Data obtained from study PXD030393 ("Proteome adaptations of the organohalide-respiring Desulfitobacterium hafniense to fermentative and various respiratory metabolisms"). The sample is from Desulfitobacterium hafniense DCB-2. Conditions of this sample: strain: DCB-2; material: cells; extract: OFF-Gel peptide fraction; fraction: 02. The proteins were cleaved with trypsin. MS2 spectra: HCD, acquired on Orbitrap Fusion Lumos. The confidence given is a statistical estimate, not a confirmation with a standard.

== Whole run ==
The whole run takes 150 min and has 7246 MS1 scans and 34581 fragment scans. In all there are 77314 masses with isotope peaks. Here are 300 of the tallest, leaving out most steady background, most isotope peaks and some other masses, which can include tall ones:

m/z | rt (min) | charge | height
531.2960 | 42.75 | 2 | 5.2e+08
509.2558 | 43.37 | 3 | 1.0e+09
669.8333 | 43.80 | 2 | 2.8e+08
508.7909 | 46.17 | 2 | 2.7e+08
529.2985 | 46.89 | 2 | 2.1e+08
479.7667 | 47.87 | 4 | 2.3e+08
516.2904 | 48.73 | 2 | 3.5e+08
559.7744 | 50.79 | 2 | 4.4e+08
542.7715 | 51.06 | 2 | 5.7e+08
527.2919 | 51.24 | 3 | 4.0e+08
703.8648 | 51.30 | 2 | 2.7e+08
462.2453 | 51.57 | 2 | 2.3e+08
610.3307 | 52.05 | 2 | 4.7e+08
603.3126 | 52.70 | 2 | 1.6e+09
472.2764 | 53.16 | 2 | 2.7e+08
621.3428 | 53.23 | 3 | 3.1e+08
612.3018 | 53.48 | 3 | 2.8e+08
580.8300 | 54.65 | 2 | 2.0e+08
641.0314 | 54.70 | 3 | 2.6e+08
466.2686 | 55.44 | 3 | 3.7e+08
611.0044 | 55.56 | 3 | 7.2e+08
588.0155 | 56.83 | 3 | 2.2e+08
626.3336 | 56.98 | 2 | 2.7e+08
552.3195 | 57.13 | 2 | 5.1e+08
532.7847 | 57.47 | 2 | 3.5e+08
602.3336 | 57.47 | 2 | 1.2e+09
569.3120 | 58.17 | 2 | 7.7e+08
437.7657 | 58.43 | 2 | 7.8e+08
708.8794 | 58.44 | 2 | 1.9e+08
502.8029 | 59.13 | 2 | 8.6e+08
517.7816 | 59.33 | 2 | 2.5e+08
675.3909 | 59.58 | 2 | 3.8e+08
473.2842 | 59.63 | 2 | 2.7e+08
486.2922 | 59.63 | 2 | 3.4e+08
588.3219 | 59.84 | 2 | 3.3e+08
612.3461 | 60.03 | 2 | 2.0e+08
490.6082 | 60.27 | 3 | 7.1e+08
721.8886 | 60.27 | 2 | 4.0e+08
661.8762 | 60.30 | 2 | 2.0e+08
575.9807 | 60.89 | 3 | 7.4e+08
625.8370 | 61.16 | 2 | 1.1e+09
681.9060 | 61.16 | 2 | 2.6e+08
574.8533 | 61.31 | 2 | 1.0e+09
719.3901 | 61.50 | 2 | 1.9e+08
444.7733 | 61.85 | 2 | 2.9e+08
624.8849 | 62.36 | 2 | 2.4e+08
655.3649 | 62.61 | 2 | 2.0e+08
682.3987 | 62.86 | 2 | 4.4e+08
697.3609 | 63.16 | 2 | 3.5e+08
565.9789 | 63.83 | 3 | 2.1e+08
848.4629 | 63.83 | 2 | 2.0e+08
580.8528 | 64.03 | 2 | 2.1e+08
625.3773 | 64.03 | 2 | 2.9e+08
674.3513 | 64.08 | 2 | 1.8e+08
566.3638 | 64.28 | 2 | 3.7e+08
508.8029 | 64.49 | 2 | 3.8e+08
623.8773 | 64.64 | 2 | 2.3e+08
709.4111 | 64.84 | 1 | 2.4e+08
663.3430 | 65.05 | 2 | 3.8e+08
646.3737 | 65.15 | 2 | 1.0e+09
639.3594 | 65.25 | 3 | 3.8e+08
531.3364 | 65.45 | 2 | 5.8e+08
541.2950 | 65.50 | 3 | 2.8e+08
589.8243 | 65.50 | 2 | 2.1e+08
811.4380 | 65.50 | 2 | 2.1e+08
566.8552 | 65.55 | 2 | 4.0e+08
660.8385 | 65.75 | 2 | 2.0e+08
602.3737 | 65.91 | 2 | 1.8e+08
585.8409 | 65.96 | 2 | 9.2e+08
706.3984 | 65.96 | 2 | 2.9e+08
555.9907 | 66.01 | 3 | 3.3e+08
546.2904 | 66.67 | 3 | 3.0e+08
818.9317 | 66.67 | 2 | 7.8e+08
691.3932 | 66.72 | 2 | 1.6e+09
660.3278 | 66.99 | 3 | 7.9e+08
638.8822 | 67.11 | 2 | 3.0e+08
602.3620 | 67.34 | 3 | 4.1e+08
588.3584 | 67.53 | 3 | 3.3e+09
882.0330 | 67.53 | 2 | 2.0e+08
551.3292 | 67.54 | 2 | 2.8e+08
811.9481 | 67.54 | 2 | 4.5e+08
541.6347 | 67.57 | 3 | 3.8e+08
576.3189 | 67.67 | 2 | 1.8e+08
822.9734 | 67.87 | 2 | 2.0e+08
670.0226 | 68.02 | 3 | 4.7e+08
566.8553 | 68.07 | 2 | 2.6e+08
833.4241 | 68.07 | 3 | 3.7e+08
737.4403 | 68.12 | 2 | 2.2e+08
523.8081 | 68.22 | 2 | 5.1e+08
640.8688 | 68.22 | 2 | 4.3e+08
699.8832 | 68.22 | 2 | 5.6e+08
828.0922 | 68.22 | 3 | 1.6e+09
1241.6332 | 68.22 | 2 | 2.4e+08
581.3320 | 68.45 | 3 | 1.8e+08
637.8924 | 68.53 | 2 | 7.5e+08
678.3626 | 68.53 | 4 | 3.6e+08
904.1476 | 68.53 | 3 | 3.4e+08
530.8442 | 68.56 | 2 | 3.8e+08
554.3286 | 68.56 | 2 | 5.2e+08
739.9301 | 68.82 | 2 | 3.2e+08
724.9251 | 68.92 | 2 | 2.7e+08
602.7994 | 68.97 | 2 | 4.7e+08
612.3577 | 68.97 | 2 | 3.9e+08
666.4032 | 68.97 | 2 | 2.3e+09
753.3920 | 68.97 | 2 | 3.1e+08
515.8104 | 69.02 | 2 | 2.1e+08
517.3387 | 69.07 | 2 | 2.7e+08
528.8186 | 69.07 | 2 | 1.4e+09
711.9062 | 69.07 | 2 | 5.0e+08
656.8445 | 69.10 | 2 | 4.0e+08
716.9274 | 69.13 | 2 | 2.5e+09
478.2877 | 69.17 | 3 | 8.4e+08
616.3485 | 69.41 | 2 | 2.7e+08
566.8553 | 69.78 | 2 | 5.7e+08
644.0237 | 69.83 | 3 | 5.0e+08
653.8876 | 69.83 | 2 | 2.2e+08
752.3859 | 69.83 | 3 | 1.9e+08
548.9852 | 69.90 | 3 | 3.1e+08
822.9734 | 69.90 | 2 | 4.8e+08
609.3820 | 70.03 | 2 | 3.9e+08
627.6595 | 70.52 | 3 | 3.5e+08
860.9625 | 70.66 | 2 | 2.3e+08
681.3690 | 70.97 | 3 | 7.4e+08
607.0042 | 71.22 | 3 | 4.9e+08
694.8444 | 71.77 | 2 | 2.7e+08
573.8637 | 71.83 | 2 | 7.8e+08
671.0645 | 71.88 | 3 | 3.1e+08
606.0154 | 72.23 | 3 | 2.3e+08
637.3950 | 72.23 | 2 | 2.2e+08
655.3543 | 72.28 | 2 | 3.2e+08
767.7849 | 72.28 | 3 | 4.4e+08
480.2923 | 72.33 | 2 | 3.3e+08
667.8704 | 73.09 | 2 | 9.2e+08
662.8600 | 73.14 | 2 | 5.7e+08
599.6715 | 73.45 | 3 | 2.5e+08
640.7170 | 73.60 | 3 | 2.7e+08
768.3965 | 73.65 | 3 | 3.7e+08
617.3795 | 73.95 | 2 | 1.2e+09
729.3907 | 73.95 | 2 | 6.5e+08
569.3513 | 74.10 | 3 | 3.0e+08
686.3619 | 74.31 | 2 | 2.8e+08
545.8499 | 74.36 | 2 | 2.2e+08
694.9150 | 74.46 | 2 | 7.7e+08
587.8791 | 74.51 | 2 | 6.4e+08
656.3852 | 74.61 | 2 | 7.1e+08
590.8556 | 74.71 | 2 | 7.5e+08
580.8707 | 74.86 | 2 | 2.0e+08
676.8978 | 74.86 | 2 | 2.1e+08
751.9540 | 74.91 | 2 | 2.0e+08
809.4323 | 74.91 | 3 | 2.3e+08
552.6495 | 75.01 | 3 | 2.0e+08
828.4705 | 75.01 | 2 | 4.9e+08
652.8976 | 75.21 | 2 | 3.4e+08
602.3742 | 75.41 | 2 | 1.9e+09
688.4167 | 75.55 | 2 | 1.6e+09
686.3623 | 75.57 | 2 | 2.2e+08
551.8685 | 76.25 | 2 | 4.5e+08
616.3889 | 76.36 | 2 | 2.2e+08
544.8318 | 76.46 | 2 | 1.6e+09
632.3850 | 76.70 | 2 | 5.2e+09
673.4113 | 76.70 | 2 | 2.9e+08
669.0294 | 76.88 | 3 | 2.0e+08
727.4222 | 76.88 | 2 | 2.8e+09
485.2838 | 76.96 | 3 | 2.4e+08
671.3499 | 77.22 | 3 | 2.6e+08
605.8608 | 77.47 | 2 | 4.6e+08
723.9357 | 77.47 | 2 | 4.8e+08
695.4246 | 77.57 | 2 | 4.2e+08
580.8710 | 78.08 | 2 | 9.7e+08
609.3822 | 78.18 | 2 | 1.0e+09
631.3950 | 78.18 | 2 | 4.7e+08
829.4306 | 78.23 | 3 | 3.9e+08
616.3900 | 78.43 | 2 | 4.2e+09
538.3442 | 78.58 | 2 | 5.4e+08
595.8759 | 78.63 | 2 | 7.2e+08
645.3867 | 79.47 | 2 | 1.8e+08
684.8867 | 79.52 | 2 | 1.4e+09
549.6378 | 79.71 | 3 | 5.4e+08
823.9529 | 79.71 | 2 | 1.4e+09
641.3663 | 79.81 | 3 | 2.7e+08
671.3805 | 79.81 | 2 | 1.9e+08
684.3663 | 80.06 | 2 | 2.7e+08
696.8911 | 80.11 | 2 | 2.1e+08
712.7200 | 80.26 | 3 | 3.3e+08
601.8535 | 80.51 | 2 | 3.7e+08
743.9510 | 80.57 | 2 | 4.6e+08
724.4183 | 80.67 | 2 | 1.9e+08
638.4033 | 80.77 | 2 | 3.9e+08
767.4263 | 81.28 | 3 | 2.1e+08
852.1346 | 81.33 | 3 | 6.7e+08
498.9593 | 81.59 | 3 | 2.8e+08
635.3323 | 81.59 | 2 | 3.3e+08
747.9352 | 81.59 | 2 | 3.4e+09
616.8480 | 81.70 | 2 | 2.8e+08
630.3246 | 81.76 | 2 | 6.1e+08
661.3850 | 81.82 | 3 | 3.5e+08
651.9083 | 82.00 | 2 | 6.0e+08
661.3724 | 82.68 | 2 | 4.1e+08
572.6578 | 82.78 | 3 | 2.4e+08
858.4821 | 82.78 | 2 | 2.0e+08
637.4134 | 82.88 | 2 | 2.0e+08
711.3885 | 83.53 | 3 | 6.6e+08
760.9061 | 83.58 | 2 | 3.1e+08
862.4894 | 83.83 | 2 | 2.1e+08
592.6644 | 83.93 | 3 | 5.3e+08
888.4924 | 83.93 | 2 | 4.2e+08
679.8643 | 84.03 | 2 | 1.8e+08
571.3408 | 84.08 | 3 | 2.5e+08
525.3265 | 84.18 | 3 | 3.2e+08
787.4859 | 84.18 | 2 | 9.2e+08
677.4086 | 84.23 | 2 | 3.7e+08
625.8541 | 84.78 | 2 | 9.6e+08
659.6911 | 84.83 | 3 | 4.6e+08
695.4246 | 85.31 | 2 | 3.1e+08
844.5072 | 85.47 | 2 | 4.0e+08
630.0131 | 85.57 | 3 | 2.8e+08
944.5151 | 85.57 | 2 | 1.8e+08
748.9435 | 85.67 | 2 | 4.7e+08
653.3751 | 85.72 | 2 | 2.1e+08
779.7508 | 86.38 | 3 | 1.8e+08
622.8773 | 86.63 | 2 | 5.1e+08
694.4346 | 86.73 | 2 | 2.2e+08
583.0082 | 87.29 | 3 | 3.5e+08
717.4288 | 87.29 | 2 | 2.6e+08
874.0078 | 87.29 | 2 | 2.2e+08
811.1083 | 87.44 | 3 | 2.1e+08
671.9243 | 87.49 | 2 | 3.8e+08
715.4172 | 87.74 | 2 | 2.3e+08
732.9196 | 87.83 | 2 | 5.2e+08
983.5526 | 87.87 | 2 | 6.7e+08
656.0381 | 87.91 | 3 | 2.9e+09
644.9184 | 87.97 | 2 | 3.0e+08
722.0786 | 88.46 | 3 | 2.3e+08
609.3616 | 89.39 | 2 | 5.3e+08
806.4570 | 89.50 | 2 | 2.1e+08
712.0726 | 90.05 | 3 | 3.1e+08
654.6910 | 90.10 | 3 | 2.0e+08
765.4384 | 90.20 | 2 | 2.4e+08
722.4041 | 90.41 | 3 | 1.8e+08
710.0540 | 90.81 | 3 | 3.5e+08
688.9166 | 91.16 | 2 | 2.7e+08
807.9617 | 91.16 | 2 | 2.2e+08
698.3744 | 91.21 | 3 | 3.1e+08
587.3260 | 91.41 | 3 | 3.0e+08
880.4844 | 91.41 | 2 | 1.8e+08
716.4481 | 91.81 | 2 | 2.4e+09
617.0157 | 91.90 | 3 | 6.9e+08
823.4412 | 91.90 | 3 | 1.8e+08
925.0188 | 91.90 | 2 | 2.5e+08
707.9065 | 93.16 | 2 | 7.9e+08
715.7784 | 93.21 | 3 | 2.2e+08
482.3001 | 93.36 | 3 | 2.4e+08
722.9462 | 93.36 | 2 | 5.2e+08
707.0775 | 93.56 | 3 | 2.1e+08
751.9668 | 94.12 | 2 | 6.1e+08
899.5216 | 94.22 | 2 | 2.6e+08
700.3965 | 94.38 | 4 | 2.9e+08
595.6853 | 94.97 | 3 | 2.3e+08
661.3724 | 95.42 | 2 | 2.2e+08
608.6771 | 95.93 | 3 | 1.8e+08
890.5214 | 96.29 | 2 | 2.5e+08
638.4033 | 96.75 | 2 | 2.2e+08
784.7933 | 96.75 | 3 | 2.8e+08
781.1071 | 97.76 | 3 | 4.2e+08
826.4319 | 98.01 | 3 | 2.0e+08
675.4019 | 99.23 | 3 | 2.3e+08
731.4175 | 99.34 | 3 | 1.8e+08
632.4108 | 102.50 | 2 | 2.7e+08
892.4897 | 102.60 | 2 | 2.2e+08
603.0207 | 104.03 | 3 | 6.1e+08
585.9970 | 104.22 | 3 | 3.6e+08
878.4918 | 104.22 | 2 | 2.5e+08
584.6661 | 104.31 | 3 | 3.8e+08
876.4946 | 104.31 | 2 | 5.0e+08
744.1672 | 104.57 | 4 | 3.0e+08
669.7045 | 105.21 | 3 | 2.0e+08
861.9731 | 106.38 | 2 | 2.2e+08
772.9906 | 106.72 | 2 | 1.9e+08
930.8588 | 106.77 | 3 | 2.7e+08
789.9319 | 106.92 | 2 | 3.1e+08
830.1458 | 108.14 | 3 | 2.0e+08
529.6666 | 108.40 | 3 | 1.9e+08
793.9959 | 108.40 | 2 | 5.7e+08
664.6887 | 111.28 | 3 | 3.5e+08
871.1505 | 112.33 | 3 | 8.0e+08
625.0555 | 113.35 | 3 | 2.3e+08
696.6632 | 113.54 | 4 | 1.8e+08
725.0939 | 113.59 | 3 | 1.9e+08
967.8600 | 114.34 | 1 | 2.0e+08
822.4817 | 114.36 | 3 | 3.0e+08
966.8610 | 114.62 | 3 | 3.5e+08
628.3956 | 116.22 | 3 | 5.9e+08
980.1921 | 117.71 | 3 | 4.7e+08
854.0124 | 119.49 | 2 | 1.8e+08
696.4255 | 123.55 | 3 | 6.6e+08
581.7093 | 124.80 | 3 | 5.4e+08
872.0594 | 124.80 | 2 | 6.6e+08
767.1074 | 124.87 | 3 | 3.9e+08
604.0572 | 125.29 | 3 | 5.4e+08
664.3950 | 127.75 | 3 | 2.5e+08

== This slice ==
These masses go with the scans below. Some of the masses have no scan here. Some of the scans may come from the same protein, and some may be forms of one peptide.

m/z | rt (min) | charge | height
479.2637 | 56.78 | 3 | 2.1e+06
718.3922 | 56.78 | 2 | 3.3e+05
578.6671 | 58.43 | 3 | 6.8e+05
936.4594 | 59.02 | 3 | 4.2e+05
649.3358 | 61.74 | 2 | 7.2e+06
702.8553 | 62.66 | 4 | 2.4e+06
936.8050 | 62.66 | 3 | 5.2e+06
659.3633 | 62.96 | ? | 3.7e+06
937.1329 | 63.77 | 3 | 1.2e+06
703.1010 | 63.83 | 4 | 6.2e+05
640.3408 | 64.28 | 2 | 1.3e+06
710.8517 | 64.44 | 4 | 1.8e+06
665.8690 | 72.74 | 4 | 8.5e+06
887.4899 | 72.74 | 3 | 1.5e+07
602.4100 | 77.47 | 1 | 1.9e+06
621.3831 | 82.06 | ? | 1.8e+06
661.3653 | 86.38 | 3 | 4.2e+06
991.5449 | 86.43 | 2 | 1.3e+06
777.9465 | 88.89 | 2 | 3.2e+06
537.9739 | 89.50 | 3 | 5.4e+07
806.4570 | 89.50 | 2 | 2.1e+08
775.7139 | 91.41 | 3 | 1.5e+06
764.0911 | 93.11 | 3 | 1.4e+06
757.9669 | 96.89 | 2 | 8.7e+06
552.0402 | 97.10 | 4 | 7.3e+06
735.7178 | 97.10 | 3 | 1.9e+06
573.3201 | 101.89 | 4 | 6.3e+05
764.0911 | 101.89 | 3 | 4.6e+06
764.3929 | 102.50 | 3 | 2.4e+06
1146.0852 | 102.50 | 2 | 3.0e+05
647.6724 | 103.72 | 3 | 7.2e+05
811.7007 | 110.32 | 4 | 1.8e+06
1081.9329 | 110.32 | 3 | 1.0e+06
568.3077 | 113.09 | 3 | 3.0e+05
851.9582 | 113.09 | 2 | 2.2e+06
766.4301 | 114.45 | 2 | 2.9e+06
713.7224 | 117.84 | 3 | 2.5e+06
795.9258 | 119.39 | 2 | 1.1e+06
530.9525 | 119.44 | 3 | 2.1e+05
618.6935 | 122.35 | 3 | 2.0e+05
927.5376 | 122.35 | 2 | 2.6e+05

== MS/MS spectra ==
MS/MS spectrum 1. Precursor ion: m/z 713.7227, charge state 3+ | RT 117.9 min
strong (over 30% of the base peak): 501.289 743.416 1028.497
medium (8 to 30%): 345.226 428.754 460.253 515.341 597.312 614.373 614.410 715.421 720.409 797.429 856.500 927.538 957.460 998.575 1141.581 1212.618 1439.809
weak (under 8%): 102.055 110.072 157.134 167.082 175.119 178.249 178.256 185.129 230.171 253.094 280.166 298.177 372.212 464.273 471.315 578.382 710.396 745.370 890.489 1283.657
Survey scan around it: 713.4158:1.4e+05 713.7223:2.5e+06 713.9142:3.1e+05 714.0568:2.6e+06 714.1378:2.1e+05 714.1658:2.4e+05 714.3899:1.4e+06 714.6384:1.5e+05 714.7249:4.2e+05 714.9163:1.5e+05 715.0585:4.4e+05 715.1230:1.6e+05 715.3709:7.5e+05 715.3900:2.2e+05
Rank 1: [+229.1629]-GVDLELAALAC[+57.0215]SLHDIGR
Confidence: very high
Labelled peaks:
imm. E 102.06
imm. H 110.07
int LA-CO 157.13
y1 175.12
int LA 185.13
cleaved tag 230.17
int HD 253.09
y3 345.23
y4 460.25
b3 501.29
y5 597.31
b4 614.37
y6 710.40
a5 715.42
b5 743.42
y7 797.43
b6 856.50
b7 927.54
y8 957.46
b8 998.58
y9 1028.50
y10 1141.58
y11 1212.62
y12 1283.66

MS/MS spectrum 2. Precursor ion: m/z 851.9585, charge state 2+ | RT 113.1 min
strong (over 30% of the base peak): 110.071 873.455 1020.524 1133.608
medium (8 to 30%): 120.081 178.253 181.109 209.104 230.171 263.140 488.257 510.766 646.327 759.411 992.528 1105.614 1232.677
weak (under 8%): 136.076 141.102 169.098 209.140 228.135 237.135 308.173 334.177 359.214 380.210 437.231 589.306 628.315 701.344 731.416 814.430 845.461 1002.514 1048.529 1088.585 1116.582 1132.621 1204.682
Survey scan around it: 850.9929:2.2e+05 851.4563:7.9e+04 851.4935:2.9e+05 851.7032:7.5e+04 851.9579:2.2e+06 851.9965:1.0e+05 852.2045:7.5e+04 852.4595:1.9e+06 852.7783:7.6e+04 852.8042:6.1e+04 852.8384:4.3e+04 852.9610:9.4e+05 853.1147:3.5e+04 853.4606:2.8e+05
Rank 1: [+229.1629]-EETGLNFIVHAPF
Confidence: very high
Labelled peaks:
imm. H 110.07
imm. F 120.08
int AP-CO 141.10
int AP 169.10
int HA-CO 181.11
int HA 209.10
int VH-CO 209.14
int LN 228.14
cleaved tag 230.17
int VH 237.14
y2 263.14
int VHA 308.17
y3 334.18
b1 359.21
b2 488.26
b3 589.31
b4-H2O 628.32
b4 646.33
a5 731.42
b5 759.41
a6 845.46
b6 873.46
a7 992.53
b7-H2O 1002.51
b7 1020.52
a8 1105.61
b8-NH3 1116.58
b8 1133.61
a9 1204.68
b9 1232.68

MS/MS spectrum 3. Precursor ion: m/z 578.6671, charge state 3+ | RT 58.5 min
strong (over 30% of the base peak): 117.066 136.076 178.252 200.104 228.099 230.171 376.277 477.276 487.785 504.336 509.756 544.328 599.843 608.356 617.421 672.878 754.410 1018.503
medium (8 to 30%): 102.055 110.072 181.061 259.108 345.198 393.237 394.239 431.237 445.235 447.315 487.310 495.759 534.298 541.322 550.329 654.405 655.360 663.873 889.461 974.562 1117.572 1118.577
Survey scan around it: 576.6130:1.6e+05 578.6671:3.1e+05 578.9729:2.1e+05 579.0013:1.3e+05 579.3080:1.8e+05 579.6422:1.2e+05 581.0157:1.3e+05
Rank 1: [+229.1629]-RGTESEEVIQK[+229.1629]
Confidence: very high
Labelled peaks:
imm. E 102.06
cleaved tag 230.17
y1 376.28
y9(3+) 431.24
b6(2+) 445.24
y2-NH3 487.31
y2 504.34
b7(2+) 509.76
y3 617.42
b6 889.46
b7 1018.50
b8 1117.57
b8 isotope 1118.58

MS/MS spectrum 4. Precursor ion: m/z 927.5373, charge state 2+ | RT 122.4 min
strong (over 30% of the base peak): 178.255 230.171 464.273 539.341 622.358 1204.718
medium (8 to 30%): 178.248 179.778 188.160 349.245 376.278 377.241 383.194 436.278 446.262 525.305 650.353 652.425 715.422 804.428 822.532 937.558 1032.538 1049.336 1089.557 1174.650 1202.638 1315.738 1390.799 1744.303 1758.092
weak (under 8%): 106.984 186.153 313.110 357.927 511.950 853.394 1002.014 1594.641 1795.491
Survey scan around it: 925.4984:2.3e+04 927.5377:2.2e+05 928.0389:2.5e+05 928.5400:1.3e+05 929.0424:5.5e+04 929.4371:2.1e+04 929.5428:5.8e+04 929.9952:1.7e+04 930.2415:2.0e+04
Rank 1: [+229.1629]-FSWPGLDGLIYK[+229.1629]
Confidence: very high
Labelled peaks:
cleaved tag 230.17
a1 349.25
y1 376.28
b1 377.24
int PGLD 383.19
a2 436.28
b2-H2O 446.26
b2 464.27
y2 539.34
a3 622.36
b3 650.35
y3 652.43
b5 804.43
y5 822.53
y6 937.56
b7 1032.54
b8 1089.56
a9 1174.65
b9 1202.64
y9 1204.72
b10 1315.74
y10 1390.80

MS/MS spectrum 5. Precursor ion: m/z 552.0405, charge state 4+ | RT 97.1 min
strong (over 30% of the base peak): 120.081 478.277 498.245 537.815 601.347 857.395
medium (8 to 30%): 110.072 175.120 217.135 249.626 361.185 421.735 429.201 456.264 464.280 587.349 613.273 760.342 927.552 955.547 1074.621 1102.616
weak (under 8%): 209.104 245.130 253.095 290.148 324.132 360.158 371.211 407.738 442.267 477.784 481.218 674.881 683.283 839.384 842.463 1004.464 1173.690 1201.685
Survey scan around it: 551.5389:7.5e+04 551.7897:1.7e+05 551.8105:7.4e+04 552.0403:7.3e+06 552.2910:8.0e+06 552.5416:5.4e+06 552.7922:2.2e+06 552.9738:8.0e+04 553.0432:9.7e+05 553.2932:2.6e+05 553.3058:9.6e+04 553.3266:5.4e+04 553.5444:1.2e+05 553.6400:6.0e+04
Rank 1: [+229.1629]-RPEETLFVFPFDHADR
Confidence: very high
Labelled peaks:
imm. H 110.07
imm. F 120.08
y1 175.12
int HA 209.10
int FP-CO 217.14
int FP 245.13
y4(2+) 249.63
int DH 253.10
y2 290.15
int DHA 324.13
int PFD 360.16
y3 361.19
b4(2+) 371.21
b5(2+) 421.74
y7(2+) 429.20
b6(2+) 478.28
y4-NH3 481.22
y4 498.25
b8(2+) 601.35
y5 613.27
b9(2+) 674.88
int PFDHAD 683.28
y6 760.34
y7-H2O 839.38
b5 842.46
y7 857.40
a6 927.55
b6 955.55
y8 1004.46
a7 1074.62
b7 1102.62
a8 1173.69
b8 1201.69

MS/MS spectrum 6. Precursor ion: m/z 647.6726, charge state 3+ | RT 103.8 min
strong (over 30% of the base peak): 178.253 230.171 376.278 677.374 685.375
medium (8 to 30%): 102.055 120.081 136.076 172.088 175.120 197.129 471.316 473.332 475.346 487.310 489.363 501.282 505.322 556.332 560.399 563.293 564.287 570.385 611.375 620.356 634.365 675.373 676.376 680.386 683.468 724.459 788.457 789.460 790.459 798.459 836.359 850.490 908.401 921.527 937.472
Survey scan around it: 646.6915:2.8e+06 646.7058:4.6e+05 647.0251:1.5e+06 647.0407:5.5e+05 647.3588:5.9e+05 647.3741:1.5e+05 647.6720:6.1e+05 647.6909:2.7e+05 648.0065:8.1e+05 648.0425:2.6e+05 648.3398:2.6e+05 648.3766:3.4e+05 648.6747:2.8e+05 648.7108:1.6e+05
Rank 1: [+229.1629]-YLSSLGALASGDELC[+57.0215]R
Confidence: high
Labelled peaks:
imm. E 102.06
imm. Y 136.08
y1 175.12
cleaved tag 230.17
b4 680.39
y7 836.36
b6 850.49
b7 921.53

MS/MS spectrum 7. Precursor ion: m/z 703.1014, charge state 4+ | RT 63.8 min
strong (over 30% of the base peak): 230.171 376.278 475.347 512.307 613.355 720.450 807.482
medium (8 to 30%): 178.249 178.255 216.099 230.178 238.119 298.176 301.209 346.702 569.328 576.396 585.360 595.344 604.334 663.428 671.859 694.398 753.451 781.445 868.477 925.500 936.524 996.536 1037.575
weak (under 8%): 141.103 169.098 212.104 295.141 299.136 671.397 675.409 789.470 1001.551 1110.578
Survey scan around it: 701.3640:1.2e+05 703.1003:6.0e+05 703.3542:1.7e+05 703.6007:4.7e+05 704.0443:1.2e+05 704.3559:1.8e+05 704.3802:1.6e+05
Rank 1: [+229.1629]-APNTPASGANGDGSMSQTQ[+0.9840]SGSTVK[+229.1629]
Confidence: high
Labelled peaks:
int PA-CO 141.10
int PA 169.10
int PN 212.10
int NT 216.10
cleaved tag 230.17
b1 301.21
y1 376.28
y2 475.35
b3 512.31
y3 576.40
a4 585.36
b4-H2O 595.34
b4 613.36
y4 663.43
y5 720.45
a6 753.45
b6 781.45
y6-H2O 789.47
y6 807.48
b7 868.48
b8 925.50
y7 936.52
b9 996.54
y8 1037.58
b10 1110.58

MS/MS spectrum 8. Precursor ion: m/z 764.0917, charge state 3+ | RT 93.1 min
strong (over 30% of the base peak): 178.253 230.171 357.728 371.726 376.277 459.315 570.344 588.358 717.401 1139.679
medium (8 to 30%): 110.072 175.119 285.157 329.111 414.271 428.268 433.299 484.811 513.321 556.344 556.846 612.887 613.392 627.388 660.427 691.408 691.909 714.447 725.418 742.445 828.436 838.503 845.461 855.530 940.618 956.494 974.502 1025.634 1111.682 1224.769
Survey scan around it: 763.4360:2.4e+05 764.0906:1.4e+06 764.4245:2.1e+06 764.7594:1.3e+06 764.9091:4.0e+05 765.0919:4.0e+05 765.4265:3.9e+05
Rank 1: [+229.1629]-RINELLGNLEQEEM[+15.9949]K[+229.1629]
Confidence: very high
Labelled peaks:
cleaved tag 230.17
int LGN 285.16
b4(2+) 371.73
y1 376.28
b5(2+) 428.27
y2-CH4SO 459.32
b6(2+) 484.81
b7(2+) 513.32
b8(2+) 570.34
y3-CH4SO 588.36
b10(2+) 691.41
b10(2+) isotope 691.91
a4 714.45
y4-CH4SO 717.40
b4-NH3 725.42
b4 742.45
b5-NH3 838.50
y5-CH4SO 845.46
b5 855.53
y6-CH4SO 974.50
b7 1025.63
a8 1111.68
b8 1139.68

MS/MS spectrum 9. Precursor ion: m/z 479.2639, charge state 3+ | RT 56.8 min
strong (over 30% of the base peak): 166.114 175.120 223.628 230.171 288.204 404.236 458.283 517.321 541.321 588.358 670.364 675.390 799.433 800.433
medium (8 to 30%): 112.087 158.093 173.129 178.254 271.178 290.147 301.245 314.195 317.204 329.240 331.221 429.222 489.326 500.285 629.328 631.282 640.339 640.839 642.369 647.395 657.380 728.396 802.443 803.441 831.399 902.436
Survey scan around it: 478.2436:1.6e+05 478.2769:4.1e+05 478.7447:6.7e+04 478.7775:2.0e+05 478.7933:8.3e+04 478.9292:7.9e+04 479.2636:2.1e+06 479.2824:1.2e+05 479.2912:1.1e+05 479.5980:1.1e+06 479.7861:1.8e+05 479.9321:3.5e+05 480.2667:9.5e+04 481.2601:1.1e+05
Rank 1: [+229.1629]-SSIASISDDRR
Confidence: very high
Labelled peaks:
imm. R-NH3 112.09
y1-NH3 158.09
y2(2+) 166.11
y1 175.12
y3(2+) 223.63
cleaved tag 230.17
y2-NH3 314.20
b1 317.20
y2 331.22
b2 404.24
y3-NH3 429.22
a3 489.33
b3 517.32
b4 588.36
y5-NH3 631.28
a5 647.40
b5-H2O 657.38
b5 675.39
y7-NH3 831.40
y8-NH3 902.44

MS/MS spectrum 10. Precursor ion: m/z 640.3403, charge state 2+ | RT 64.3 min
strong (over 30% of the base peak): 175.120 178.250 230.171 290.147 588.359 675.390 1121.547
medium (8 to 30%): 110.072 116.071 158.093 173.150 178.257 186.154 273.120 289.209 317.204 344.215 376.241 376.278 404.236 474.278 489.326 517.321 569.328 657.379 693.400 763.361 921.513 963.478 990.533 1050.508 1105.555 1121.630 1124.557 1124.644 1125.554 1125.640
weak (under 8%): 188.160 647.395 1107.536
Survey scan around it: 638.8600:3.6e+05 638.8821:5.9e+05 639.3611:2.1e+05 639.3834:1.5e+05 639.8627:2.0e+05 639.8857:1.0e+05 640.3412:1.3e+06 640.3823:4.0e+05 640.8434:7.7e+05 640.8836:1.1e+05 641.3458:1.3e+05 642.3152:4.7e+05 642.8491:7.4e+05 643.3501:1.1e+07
Relative to scan 9, this peptide measures about 156.10 Da lighter. The peaks in common include that scan's b1, b2, b3, b4, b5 and y1.
Rank 1: [+229.1629]-SSIASISDDR
Confidence: very high
Labelled peaks:
y1-NH3 158.09
y1 175.12
cleaved tag 230.17
y2-NH3 273.12
a1 289.21
y2 290.15
b1 317.20
a2 376.24
b2 404.24
a3 489.33
b3 517.32
b4 588.36
a5 647.40
b5-H2O 657.38
b5 675.39
y7 763.36
y9 963.48
b8 990.53
b9 1105.56

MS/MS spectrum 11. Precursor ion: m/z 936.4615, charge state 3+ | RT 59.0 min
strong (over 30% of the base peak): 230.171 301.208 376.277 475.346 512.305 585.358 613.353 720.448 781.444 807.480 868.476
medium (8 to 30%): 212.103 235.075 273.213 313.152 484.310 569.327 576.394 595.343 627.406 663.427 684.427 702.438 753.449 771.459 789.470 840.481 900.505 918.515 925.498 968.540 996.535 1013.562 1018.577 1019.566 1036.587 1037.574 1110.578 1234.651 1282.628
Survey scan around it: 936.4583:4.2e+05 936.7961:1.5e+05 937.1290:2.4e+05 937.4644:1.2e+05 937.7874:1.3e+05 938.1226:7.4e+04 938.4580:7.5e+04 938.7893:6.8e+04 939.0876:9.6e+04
Rank 1: [+229.1629]-APNTPASGANGDGSM[+15.9949]SQ[-17.0265]TQSGSTVK[+229.1629]
Confidence: low
Competing matches: [+229.1629]-APNTPASGANGDGSM[+15.9949]SQTQ[-17.0265]SGSTVK[+229.1629] (very low)
The site of the modification is ambiguous.
Labelled peaks (first sequence):
int PN 212.10
cleaved tag 230.17
int SM[+15.9949] 235.08
a1 273.21
b1 301.21
int PNT 313.15
y1 376.28
y2 475.35
a3 484.31
b3 512.31
y3 576.39
a4 585.36
b4-H2O 595.34
b4 613.35
y4 663.43
y5-H2O 702.44
y5 720.45
a6 753.45
b6 781.44
y6-H2O 789.47
y6 807.48
a7 840.48
b7 868.48
y7-NH3 918.52
b8 925.50
a9 968.54
b9 996.54
y8-H2O 1018.58
y8-NH3 1019.57
y8 1036.59
b10 1110.58
y10 1234.65
b12 1282.63

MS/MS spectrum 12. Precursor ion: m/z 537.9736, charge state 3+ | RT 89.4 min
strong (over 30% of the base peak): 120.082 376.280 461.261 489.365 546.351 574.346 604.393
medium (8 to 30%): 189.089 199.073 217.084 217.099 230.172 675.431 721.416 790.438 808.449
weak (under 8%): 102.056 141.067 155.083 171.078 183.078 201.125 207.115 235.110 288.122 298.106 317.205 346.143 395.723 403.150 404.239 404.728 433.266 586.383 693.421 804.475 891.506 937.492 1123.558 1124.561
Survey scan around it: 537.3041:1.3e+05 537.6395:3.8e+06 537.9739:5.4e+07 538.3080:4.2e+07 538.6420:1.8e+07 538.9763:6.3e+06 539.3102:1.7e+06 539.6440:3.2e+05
Rank 1: [+229.1629]-SSGIFSEADLK[+229.1629]
Confidence: very high
Labelled peaks:
imm. E 102.06
imm. F 120.08
int SE-CO 189.09
int SE-H2O 199.07
int FS-CO 207.12
int SE 217.08
int FS-H2O 217.10
cleaved tag 230.17
int FS 235.11
int SEA 288.12
b1 317.21
y1 376.28
int SEAD 403.15
b2 404.24
a3 433.27
b3 461.26
y2 489.37
a4 546.35
b4 574.35
y3-H2O 586.38
y3 604.39
y4 675.43
a5 693.42
b5 721.42
b6-H2O 790.44
y5 804.48
b6 808.45
y6 891.51
b7 937.49
b9 1123.56
b9 isotope 1124.56

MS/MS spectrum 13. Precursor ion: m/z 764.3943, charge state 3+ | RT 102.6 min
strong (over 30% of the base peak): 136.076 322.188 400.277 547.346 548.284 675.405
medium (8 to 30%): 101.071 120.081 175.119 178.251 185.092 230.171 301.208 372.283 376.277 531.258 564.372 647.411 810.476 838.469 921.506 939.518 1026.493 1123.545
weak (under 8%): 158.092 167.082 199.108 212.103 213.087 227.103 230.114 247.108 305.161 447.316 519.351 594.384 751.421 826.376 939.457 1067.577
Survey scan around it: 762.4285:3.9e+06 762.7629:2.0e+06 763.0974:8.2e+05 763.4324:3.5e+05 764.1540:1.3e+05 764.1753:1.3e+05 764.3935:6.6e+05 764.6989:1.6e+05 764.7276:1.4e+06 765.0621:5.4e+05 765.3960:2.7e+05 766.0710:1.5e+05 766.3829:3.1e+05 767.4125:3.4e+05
Rank 1: [+229.1629]-AVFQYTQTPSIYDPEFR
Confidence: very high
Labelled peaks:
imm. Q 101.07
imm. F 120.08
imm. Y 136.08
y1-NH3 158.09
int PS-H2O 167.08
y1 175.12
int PS 185.09
int TP 199.11
int TQ-H2O 212.10
int DP 213.09
int PE 227.10
int TQ 230.11
cleaved tag 230.17
b1 301.21
y2-NH3 305.16
y2 322.19
a2 372.28
b2 400.28
a3 519.35
y4-NH3 531.26
b3 547.35
y4 548.28
a4 647.41
b4 675.41
a5 810.48
y6 826.38
b5 838.47
b6-H2O 921.51
y7 939.46
b6 939.52
y8 1026.49
b7 1067.58
y9 1123.55

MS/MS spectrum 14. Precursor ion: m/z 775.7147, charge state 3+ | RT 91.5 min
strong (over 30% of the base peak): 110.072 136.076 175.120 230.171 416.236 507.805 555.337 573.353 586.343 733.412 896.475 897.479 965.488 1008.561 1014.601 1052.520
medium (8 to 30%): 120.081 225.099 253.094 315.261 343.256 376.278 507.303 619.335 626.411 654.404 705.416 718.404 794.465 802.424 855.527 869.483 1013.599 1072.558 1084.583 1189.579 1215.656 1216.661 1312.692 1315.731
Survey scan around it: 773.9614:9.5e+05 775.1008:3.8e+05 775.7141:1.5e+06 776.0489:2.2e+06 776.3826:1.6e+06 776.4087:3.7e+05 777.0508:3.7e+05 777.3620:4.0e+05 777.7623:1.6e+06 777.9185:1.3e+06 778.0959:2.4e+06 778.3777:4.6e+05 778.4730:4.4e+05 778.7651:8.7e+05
Rank 1: [+229.1629]-LM[+15.9949]EVM[+15.9949]GVDHSYNDWLVR
Confidence: very high
Labelled peaks:
imm. H 110.07
imm. Y 136.08
y1 175.12
int HS 225.10
cleaved tag 230.17
int DH 253.09
a1 315.26
b1 343.26
b3-CH4SO 555.34
y4 573.35
b3 619.34
b4-CH4SO 654.40
b4 718.40
y6 802.42
y7 965.49
y8 1052.52
b8-CH4SO 1072.56
y9 1189.58

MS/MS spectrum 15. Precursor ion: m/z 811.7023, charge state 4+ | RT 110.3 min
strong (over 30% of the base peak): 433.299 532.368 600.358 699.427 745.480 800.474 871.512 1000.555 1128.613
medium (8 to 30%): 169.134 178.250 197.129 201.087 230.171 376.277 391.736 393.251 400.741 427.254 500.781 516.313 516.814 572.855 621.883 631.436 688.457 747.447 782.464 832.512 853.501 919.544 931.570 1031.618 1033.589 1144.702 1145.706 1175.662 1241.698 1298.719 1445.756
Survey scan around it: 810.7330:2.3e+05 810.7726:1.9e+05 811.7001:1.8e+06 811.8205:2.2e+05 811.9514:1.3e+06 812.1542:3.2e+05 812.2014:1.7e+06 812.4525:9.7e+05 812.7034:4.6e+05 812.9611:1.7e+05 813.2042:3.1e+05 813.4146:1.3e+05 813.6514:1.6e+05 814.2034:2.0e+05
Rank 1: [+229.1629]-LQQ[+0.9840]VTAEQLGM[+15.9949]NPVLTVAANSSGGVVGK[+229.1629]
Confidence: low
Competing matches: [+229.1629]-LQ[+0.9840]QVTAEQLGM[+15.9949]NPVLTVAANSSGGVVGK[+229.1629] (low)
The site of the modification is ambiguous.
Labelled peaks (first sequence):
int PV-CO 169.13
int PV 197.13
int AE 201.09
cleaved tag 230.17
y1 376.28
y2 433.30
y3 532.37
b3 600.36
y4 631.44
y5 688.46
b4 699.43
y6 745.48
b5-H2O 782.46
b5 800.47
y7 832.51
b6-H2O 853.50
b6 871.51
y8 919.54
b7 1000.56
y9 1033.59
b8 1128.61
y11 1175.66
b9 1241.70
b10 1298.72
b11 1445.76

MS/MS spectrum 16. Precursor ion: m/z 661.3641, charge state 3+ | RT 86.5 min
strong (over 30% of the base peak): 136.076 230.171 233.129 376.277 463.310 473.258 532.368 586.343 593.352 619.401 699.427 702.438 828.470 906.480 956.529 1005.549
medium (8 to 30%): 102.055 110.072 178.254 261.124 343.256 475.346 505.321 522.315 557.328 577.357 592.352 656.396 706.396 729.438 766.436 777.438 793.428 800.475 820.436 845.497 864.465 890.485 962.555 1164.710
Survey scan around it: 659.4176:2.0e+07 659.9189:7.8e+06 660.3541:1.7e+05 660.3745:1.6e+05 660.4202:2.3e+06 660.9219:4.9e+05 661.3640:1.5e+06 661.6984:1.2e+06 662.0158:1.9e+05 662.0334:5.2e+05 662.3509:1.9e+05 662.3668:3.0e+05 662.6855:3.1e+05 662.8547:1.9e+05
Rank 1: [+229.1629]-GADLLEQPYM[+15.9949]SGVK[+229.1629]
Confidence: very high
Labelled peaks:
imm. E 102.06
imm. Y 136.08
cleaved tag 230.17
int PY-CO 233.13
int PY 261.12
y1 376.28
b3 473.26
y2 475.35
y3 532.37
b4 586.34
y4 619.40
b5 699.43
y5-CH4SO 702.44
y5 766.44
a6 800.48
b6 828.47
b7 956.53
y7-CH4SO 962.56

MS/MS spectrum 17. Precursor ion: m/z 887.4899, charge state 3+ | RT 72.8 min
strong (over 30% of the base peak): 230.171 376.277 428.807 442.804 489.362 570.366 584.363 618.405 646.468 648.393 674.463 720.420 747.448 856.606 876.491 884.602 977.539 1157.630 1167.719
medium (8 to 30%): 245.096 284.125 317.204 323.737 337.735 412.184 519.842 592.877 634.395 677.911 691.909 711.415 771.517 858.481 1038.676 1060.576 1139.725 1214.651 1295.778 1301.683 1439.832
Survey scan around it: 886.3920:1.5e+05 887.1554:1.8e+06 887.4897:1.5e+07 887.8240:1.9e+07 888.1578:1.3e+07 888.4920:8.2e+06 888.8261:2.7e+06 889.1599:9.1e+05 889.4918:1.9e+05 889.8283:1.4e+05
Rank 1: [+229.1629]-SK[+229.1629]PLPGEQSGPM[+15.9949]TEEELK[+229.1629]
Confidence: very high
Labelled peaks:
cleaved tag 230.17
int PM[+15.9949] 245.10
int PGE 284.13
b1 317.20
b2(2+) 337.74
y1 376.28
int PGEQ 412.18
b4(2+) 442.80
y2 489.36
b6(2+) 519.84
b7(2+) 584.36
y3 618.41
a2 646.47
b8(2+) 648.39
b2 674.46
b9(2+) 691.91
b10-H2O(2+) 711.42
b10(2+) 720.42
y4 747.45
b3 771.52
a4 856.61
y5-H2O 858.48
y5 876.49
b4 884.60
y6 977.54
b6 1038.68
y7-CH4SO 1060.58
a7 1139.73
y8-CH4SO 1157.63
b7 1167.72
y9-CH4SO 1214.65
b8 1295.78
y10-CH4SO 1301.68
b10 1439.83

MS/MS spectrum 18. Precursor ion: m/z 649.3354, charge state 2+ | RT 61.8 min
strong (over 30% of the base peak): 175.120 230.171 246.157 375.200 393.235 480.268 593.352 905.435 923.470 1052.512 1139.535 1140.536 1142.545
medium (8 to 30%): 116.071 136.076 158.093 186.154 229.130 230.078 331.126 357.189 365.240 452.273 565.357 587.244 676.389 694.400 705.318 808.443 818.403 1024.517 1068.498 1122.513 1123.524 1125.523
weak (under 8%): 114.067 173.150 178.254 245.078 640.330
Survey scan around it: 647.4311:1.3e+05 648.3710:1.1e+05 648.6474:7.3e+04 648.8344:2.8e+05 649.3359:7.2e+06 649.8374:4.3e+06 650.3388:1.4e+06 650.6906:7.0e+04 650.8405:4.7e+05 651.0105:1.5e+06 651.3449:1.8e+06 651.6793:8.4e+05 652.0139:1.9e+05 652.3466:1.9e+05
Rank 1: [+229.1629]-YSLTNDEAR
Confidence: very high
Labelled peaks:
imm. Y 136.08
y1-NH3 158.09
y1 175.12
y2-NH3 229.13
int ND 230.08
cleaved tag 230.17
int DE 245.08
y2 246.16
int TND 331.13
y3-H2O 357.19
a1 365.24
y3 375.20
b1 393.24
a2 452.27
b2 480.27
a3 565.36
y5-NH3 587.24
b3 593.35
precursor-H2O(2+) 640.33
b4-H2O 676.39
b4 694.40
y6 705.32
b5 808.44
y7 818.40
y8 905.44
b6 923.47
a7 1024.52
b7 1052.51

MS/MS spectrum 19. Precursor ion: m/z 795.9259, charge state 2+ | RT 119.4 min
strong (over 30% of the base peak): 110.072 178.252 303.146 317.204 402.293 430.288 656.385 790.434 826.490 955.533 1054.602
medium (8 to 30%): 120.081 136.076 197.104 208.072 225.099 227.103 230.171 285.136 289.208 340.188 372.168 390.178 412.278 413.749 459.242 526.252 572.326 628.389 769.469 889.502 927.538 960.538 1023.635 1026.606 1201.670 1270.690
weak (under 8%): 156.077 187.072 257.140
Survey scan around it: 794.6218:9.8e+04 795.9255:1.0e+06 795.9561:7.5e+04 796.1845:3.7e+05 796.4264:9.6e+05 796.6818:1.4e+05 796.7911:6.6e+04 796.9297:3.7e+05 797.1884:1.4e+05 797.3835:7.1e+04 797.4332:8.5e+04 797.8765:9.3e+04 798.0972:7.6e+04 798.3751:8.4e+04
Rank 1: [+229.1629]-SIPEIGEVFSHF
Confidence: very high
Labelled peaks:
imm. H 110.07
imm. F 120.08
int GE 187.07
int SH-CO 197.10
int SH 225.10
int PE 227.10
cleaved tag 230.17
y2-H2O 285.14
a1 289.21
y2 303.15
b1 317.20
int IPE 340.19
y3-H2O 372.17
y3 390.18
a2 402.29
b2-H2O 412.28
b2 430.29
int PEIGE 526.25
a4 628.39
b4 656.39
b5 769.47
b6 826.49
a7 927.54
b7 955.53
a8 1026.61
b8 1054.60
b9 1201.67
b10-H2O 1270.69

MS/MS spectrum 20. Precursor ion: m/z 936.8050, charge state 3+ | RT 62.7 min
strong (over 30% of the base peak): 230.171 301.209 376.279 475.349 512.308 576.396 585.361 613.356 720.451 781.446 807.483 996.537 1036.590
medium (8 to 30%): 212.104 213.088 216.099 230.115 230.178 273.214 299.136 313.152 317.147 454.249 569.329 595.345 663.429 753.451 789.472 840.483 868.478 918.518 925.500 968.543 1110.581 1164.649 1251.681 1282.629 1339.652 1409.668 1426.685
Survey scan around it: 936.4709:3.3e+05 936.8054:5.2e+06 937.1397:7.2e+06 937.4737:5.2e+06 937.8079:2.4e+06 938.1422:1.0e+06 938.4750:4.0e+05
Against scan 7, this peptide measures about 0.98 Da lighter. Shared peaks include scan 7's b9, b10, y1, y2, y3, y4, y5 and y6. Shifted by that mass: that scan's y8 to 1036.59.
Rank 1: [+229.1629]-APNTPASGANGDGSMSQTQSGSTVK[+229.1629]
Confidence: very high
Labelled peaks:
int PN 212.10
int NT 216.10
int QT 230.12
cleaved tag 230.17
a1 273.21
int SQT-H2O 299.14
b1 301.21
int PNT 313.15
int SQT 317.15
y1 376.28
y2 475.35
b3 512.31
y3 576.40
a4 585.36
b4-H2O 595.35
b4 613.36
y4 663.43
y5 720.45
a6 753.45
b6 781.45
y6-H2O 789.47
y6 807.48
a7 840.48
b7 868.48
y7-NH3 918.52
b8 925.50
a9 968.54
b9 996.54
y8 1036.59
b10 1110.58
y9 1164.65
y10 1251.68
b12 1282.63
b13 1339.65
b14-NH3 1409.67
b14 1426.69

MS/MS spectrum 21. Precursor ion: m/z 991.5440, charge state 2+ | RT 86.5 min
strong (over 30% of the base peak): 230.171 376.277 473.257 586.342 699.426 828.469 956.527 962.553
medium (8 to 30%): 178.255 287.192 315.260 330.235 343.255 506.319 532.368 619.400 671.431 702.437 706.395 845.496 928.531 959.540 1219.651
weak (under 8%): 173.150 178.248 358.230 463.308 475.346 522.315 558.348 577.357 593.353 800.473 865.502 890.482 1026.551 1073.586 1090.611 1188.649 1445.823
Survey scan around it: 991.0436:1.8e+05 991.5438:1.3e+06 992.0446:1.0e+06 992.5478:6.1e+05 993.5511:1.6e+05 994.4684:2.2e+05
The same neutral mass as scan 16, at another charge and at about the same time. The peaks in common include scan 16's b4, b5, b6, b7, y1, y2, y3 and y4.
Rank 1: [+229.1629]-GADLLEQPYM[+15.9949]SGVK[+229.1629]
Confidence: very high
Labelled peaks:
cleaved tag 230.17
b1 287.19
a2 330.24
b2 358.23
y1 376.28
b3 473.26
y2 475.35
y3 532.37
a4 558.35
b4 586.34
y4 619.40
a5 671.43
b5 699.43
y5-CH4SO 702.44
a6 800.47
b6 828.47
y6-CH4SO 865.50
a7 928.53
b7 956.53
precursor-CH4SO(2+) 959.54
y7-CH4SO 962.55
y7 1026.55
y8-CH4SO 1090.61
y9-CH4SO 1219.65
y11-CH4SO 1445.82

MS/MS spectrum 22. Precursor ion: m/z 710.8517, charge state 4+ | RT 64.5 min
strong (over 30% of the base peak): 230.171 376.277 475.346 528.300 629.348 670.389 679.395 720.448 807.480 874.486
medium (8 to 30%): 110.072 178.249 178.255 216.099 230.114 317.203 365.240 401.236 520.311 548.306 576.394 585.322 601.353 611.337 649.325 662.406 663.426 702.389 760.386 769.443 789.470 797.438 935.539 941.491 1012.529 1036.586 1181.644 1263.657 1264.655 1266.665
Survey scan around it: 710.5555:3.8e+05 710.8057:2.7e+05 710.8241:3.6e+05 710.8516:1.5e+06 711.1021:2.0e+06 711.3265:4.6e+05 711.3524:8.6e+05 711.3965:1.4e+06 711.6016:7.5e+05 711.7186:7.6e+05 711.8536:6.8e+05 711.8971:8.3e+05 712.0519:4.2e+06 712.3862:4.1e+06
Rank 1: [+229.1629]-AP[+15.9949]NTPASGANGDGSM[+15.9949]SQTQSGSTVK[+229.1629]
Confidence: low
Labelled peaks:
int NT 216.10
int QT 230.11
cleaved tag 230.17
y1 376.28
y2 475.35
b3 528.30
y3 576.39
a4 601.35
b4-H2O 611.34
b4 629.35
y4 663.43
y5 720.45
a6 769.44
y6-H2O 789.47
b6 797.44
y6 807.48
y7 935.54
b8 941.49
b9 1012.53
y8 1036.59

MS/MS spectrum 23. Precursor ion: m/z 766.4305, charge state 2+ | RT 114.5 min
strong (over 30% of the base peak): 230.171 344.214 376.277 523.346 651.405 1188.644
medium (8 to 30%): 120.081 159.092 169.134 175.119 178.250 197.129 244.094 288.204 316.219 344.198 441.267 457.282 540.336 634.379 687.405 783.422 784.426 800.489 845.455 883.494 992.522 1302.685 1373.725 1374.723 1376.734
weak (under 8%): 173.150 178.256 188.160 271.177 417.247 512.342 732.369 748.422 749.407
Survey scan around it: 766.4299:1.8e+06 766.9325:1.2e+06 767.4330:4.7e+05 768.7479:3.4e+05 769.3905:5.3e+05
Rank 1: [+229.1629]-NPVFLWEELR
Confidence: very high
Labelled peaks:
imm. F 120.08
imm. W 159.09
int PV-CO 169.13
y1 175.12
int PV 197.13
cleaved tag 230.17
y2-NH3 271.18
y2 288.20
a1 316.22
int PVF 344.20
b1 344.21
y3 417.25
b2 441.27
int PVFL 457.28
a3 512.34
b3 540.34
b4 687.41
y5 732.37
b5 800.49
y6 845.46
y7 992.52
y9 1188.64

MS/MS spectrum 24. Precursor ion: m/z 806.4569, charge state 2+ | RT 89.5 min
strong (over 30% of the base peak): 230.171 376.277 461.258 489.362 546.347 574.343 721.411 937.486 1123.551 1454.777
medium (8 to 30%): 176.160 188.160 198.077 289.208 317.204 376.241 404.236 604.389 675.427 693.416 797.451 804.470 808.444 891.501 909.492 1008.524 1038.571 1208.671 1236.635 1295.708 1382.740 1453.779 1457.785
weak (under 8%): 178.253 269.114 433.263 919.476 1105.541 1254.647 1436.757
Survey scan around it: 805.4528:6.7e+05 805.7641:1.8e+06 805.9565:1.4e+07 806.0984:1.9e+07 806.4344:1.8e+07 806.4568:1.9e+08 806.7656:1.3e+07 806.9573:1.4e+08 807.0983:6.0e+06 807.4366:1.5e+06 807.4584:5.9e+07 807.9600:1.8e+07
Same neutral mass as scan 12, in a different charge state and at about the same time. Recurring here: that scan's b7, b9, y1, y2, y3, y4, y5 and y6.
Rank 1: [+229.1629]-SSGIFSEADLK[+229.1629]
Confidence: very high
Labelled peaks:
cleaved tag 230.17
a1 289.21
b1 317.20
a2 376.24
y1 376.28
b2 404.24
a3 433.26
b3 461.26
y2 489.36
a4 546.35
b4 574.34
y3 604.39
y4 675.43
a5 693.42
b5 721.41
precursor-H2O(2+) 797.45
y5 804.47
b6 808.44
y6 891.50
a7 909.49
b7-H2O 919.48
b7 937.49
b8 1008.52
y7 1038.57
b9-H2O 1105.54
b9 1123.55
y9 1208.67
b10 1236.64
y10 1295.71

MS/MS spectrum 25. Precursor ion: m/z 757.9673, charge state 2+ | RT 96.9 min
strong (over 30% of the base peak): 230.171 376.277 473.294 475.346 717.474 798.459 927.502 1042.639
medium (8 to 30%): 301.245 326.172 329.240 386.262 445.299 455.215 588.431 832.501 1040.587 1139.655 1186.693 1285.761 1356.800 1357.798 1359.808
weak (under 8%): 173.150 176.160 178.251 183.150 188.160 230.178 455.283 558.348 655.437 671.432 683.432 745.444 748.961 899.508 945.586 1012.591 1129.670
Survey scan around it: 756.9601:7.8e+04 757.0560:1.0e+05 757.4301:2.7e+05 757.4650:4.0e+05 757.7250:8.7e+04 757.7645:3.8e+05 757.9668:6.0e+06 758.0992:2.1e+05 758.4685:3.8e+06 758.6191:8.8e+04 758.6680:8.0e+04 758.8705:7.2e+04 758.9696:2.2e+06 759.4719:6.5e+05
Rank 1: [+229.1629]-VGSPLDEIVK[+229.1629]
Confidence: very high
Labelled peaks:
cleaved tag 230.17
a1 301.25
int PLD 326.17
b1 329.24
y1 376.28
b2 386.26
a3 445.30
int PLDE 455.22
b3-H2O 455.28
b3 473.29
y2 475.35
y3 588.43
a5 655.44
b5 683.43
y4 717.47
precursor-H2O(2+) 748.96
b6 798.46
y5 832.50
a7 899.51
b7 927.50
y6 945.59
a8 1012.59
b8 1040.59
y7 1042.64
y8 1129.67
b9 1139.66
y9 1186.69

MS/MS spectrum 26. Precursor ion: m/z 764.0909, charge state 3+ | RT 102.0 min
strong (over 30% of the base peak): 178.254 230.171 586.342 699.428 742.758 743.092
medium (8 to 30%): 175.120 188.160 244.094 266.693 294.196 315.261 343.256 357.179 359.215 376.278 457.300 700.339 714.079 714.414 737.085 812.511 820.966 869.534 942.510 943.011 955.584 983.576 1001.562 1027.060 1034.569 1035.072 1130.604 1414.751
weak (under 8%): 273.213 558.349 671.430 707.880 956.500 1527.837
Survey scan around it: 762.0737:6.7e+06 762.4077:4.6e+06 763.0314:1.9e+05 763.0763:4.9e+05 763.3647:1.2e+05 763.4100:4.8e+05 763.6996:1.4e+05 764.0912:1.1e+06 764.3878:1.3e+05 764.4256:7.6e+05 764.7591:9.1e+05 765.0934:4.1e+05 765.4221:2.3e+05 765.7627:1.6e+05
Rank 1: [+229.1629]-INELLGNLEQEEM[+15.9949]K[+229.1629]R
Confidence: very high
Labelled peaks:
y1 175.12
cleaved tag 230.17
y2(2+) 266.69
a1 315.26
b1 343.26
int NEL 357.18
b2 457.30
a3 558.35
b3 586.34
a4 671.43
b4 699.43
precursor-CH4SO(3+) 742.76
precursor-CH4SO(3+) isotope 743.09
b5 812.51
b6 869.53
a7 955.58
b7 983.58
y6-CH4SO 1001.56
y7-CH4SO 1130.60
y10-CH4SO 1414.75
y11-CH4SO 1527.84

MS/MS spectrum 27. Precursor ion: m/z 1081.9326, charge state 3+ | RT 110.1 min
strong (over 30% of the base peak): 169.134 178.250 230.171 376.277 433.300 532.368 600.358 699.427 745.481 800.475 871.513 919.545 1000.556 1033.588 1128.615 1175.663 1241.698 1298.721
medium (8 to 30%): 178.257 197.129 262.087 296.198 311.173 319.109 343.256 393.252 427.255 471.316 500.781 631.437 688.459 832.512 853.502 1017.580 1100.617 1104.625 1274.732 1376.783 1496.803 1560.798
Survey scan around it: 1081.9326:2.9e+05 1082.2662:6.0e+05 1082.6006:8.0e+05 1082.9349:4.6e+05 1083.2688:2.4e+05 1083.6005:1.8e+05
Rank 1: [+229.1629]-LQQ[+0.9840]VTAEQLGM[+15.9949]NPVLTVAANSSGGVVGK[+229.1629]
Confidence: moderate
Competing matches: [+229.1629]-LQQ[+0.9840]VTAEQLGMNP[+15.9949]VLTVAANSSGGVVGK[+229.1629] (very low)
The site of the modification is ambiguous.
Labelled peaks (first sequence):
int PV-CO 169.13
int PV 197.13
cleaved tag 230.17
int M[+15.9949]N 262.09
int NPV 311.17
int GM[+15.9949]N 319.11
b1 343.26
y1 376.28
y2 433.30
b2 471.32
y3 532.37
b3 600.36
y4 631.44
y5 688.46
b4 699.43
y6 745.48
b5 800.48
y7 832.51
b6-H2O 853.50
b6 871.51
y8 919.55
b7 1000.56
y9 1033.59
a8 1100.62
y10 1104.63
b8 1128.62
y11 1175.66
b9 1241.70
y12 1274.73
b10 1298.72

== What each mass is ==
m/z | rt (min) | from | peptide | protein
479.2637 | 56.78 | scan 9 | [+229.1629]-SSIASISDDRR | L-lactate permease (B8FPJ2)
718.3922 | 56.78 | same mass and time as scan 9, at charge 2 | [+229.1629]-SSIASISDDRR | L-lactate permease (B8FPJ2)
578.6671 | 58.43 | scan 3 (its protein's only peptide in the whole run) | [+229.1629]-RGTESEEVIQK[+229.1629] | gmk (rests on one peptide)
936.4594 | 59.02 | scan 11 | [+229.1629]-APNTPASGANGDGSM[+15.9949]SQ[-17.0265]TQSGSTVK[+229.1629] (only a guess) | Protease 1 (P15636) of Achromobacter lyticus, a contaminant, if the peptide is right
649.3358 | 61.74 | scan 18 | [+229.1629]-YSLTNDEAR | Superfamily I DNA/RNA helicase (B8FV53)
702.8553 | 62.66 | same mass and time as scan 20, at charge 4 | [+229.1629]-APNTPASGANGDGSMSQTQSGSTVK[+229.1629] | Protease 1 (P15636) of Achromobacter lyticus, a contaminant
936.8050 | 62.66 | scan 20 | [+229.1629]-APNTPASGANGDGSMSQTQSGSTVK[+229.1629] | Protease 1 (P15636) of Achromobacter lyticus, a contaminant
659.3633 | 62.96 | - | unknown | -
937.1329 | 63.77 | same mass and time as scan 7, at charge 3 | [+229.1629]-APNTPASGANGDGSMSQTQ[+0.9840]SGSTVK[+229.1629] | Protease 1 (P15636) of Achromobacter lyticus, a contaminant
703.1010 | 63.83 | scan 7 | [+229.1629]-APNTPASGANGDGSMSQTQ[+0.9840]SGSTVK[+229.1629] | Protease 1 (P15636) of Achromobacter lyticus, a contaminant
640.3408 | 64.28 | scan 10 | [+229.1629]-SSIASISDDR | L-lactate permease (B8FPJ2)
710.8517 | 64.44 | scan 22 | [+229.1629]-AP[+15.9949]NTPASGANGDGSM[+15.9949]SQTQSGSTVK[+229.1629] (only a guess) | Protease 1 (P15636) of Achromobacter lyticus, a contaminant, if the peptide is right
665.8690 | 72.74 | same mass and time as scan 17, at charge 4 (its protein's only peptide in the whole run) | [+229.1629]-SK[+229.1629]PLPGEQSGPM[+15.9949]TEEELK[+229.1629] | Cell envelope-related transcriptional attenuator (B8FTL7) (rests on one peptide)
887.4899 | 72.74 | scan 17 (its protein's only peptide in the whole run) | [+229.1629]-SK[+229.1629]PLPGEQSGPM[+15.9949]TEEELK[+229.1629] | Cell envelope-related transcriptional attenuator (B8FTL7) (rests on one peptide)
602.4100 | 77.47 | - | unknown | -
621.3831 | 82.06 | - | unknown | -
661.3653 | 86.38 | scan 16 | [+229.1629]-GADLLEQPYM[+15.9949]SGVK[+229.1629] | Superfamily I DNA/RNA helicase (B8FV53)
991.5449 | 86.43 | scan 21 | [+229.1629]-GADLLEQPYM[+15.9949]SGVK[+229.1629] | Superfamily I DNA/RNA helicase (B8FV53)
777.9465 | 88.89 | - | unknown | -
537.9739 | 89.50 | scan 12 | [+229.1629]-SSGIFSEADLK[+229.1629] | Xanthine/uracil/vitamin C permease (B8FT66)
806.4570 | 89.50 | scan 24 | [+229.1629]-SSGIFSEADLK[+229.1629] | Xanthine/uracil/vitamin C permease (B8FT66)
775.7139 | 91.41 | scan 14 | [+229.1629]-LM[+15.9949]EVM[+15.9949]GVDHSYNDWLVR | Superfamily I DNA/RNA helicase (B8FV53)
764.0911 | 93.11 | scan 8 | [+229.1629]-RINELLGNLEQEEM[+15.9949]K[+229.1629] | Metal dependent phosphohydrolase (B8FU78)
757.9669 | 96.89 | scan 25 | [+229.1629]-VGSPLDEIVK[+229.1629] | Metal dependent phosphohydrolase (B8FU78)
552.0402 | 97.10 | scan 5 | [+229.1629]-RPEETLFVFPFDHADR | Superfamily I DNA/RNA helicase (B8FV53)
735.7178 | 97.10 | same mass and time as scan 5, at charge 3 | [+229.1629]-RPEETLFVFPFDHADR | Superfamily I DNA/RNA helicase (B8FV53)
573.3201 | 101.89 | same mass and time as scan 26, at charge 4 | [+229.1629]-INELLGNLEQEEM[+15.9949]K[+229.1629]R | Metal dependent phosphohydrolase (B8FU78)
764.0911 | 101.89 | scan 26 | [+229.1629]-INELLGNLEQEEM[+15.9949]K[+229.1629]R | Metal dependent phosphohydrolase (B8FU78)
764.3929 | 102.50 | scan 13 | [+229.1629]-AVFQYTQTPSIYDPEFR | Superfamily I DNA/RNA helicase (B8FV53)
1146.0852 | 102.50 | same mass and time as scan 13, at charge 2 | [+229.1629]-AVFQYTQTPSIYDPEFR | Superfamily I DNA/RNA helicase (B8FV53)
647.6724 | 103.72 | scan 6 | [+229.1629]-YLSSLGALASGDELC[+57.0215]R | Superfamily I DNA/RNA helicase (B8FV53)
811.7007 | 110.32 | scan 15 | [+229.1629]-LQQ[+0.9840]VTAEQLGM[+15.9949]NPVLTVAANSSGGVVGK[+229.1629] (site uncertain) | L-lactate permease (B8FPJ2)
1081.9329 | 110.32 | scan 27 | [+229.1629]-LQQ[+0.9840]VTAEQLGM[+15.9949]NPVLTVAANSSGGVVGK[+229.1629] (site uncertain) | L-lactate permease (B8FPJ2)
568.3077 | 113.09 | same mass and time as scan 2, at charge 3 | [+229.1629]-EETGLNFIVHAPF | Superfamily I DNA/RNA helicase (B8FV53)
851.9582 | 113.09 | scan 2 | [+229.1629]-EETGLNFIVHAPF | Superfamily I DNA/RNA helicase (B8FV53)
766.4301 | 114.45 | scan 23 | [+229.1629]-NPVFLWEELR | Superfamily I DNA/RNA helicase (B8FV53)
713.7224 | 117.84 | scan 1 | [+229.1629]-GVDLELAALAC[+57.0215]SLHDIGR | Metal dependent phosphohydrolase (B8FU78)
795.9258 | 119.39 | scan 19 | [+229.1629]-SIPEIGEVFSHF | Superfamily I DNA/RNA helicase (B8FV53)
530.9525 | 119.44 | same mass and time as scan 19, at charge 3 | [+229.1629]-SIPEIGEVFSHF | Superfamily I DNA/RNA helicase (B8FV53)
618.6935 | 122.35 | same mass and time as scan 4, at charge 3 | [+229.1629]-FSWPGLDGLIYK[+229.1629] | L-lactate permease (B8FPJ2)
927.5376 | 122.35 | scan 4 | [+229.1629]-FSWPGLDGLIYK[+229.1629] | L-lactate permease (B8FPJ2)

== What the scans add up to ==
- Scans 1, 8, 25 and 26: 4 peptides of Metal dependent phosphohydrolase (Dhaf_2464, B8FU78). These scans cover residues 11-26, 52-69 and 116-125 of its 159 residues.
- Scans 2, 5, 6, 13, 14, 16, 18, 19, 21 and 23: 9 peptides of Superfamily I DNA/RNA helicase (Dhaf_0634, B8FV53). These scans cover residues 19-32, 125-141, 161-176, 291-303, 809-817, 1089-1098, 1169-1185, 1323-1334 and 1402-1417 of its 1584 residues.
- Scans 4, 9, 10, 15 and 27: 4 peptides of L-lactate permease (Dhaf_3406, B8FPJ2). These scans cover residues 105-115, 332-343 and 464-491 of its 554 residues.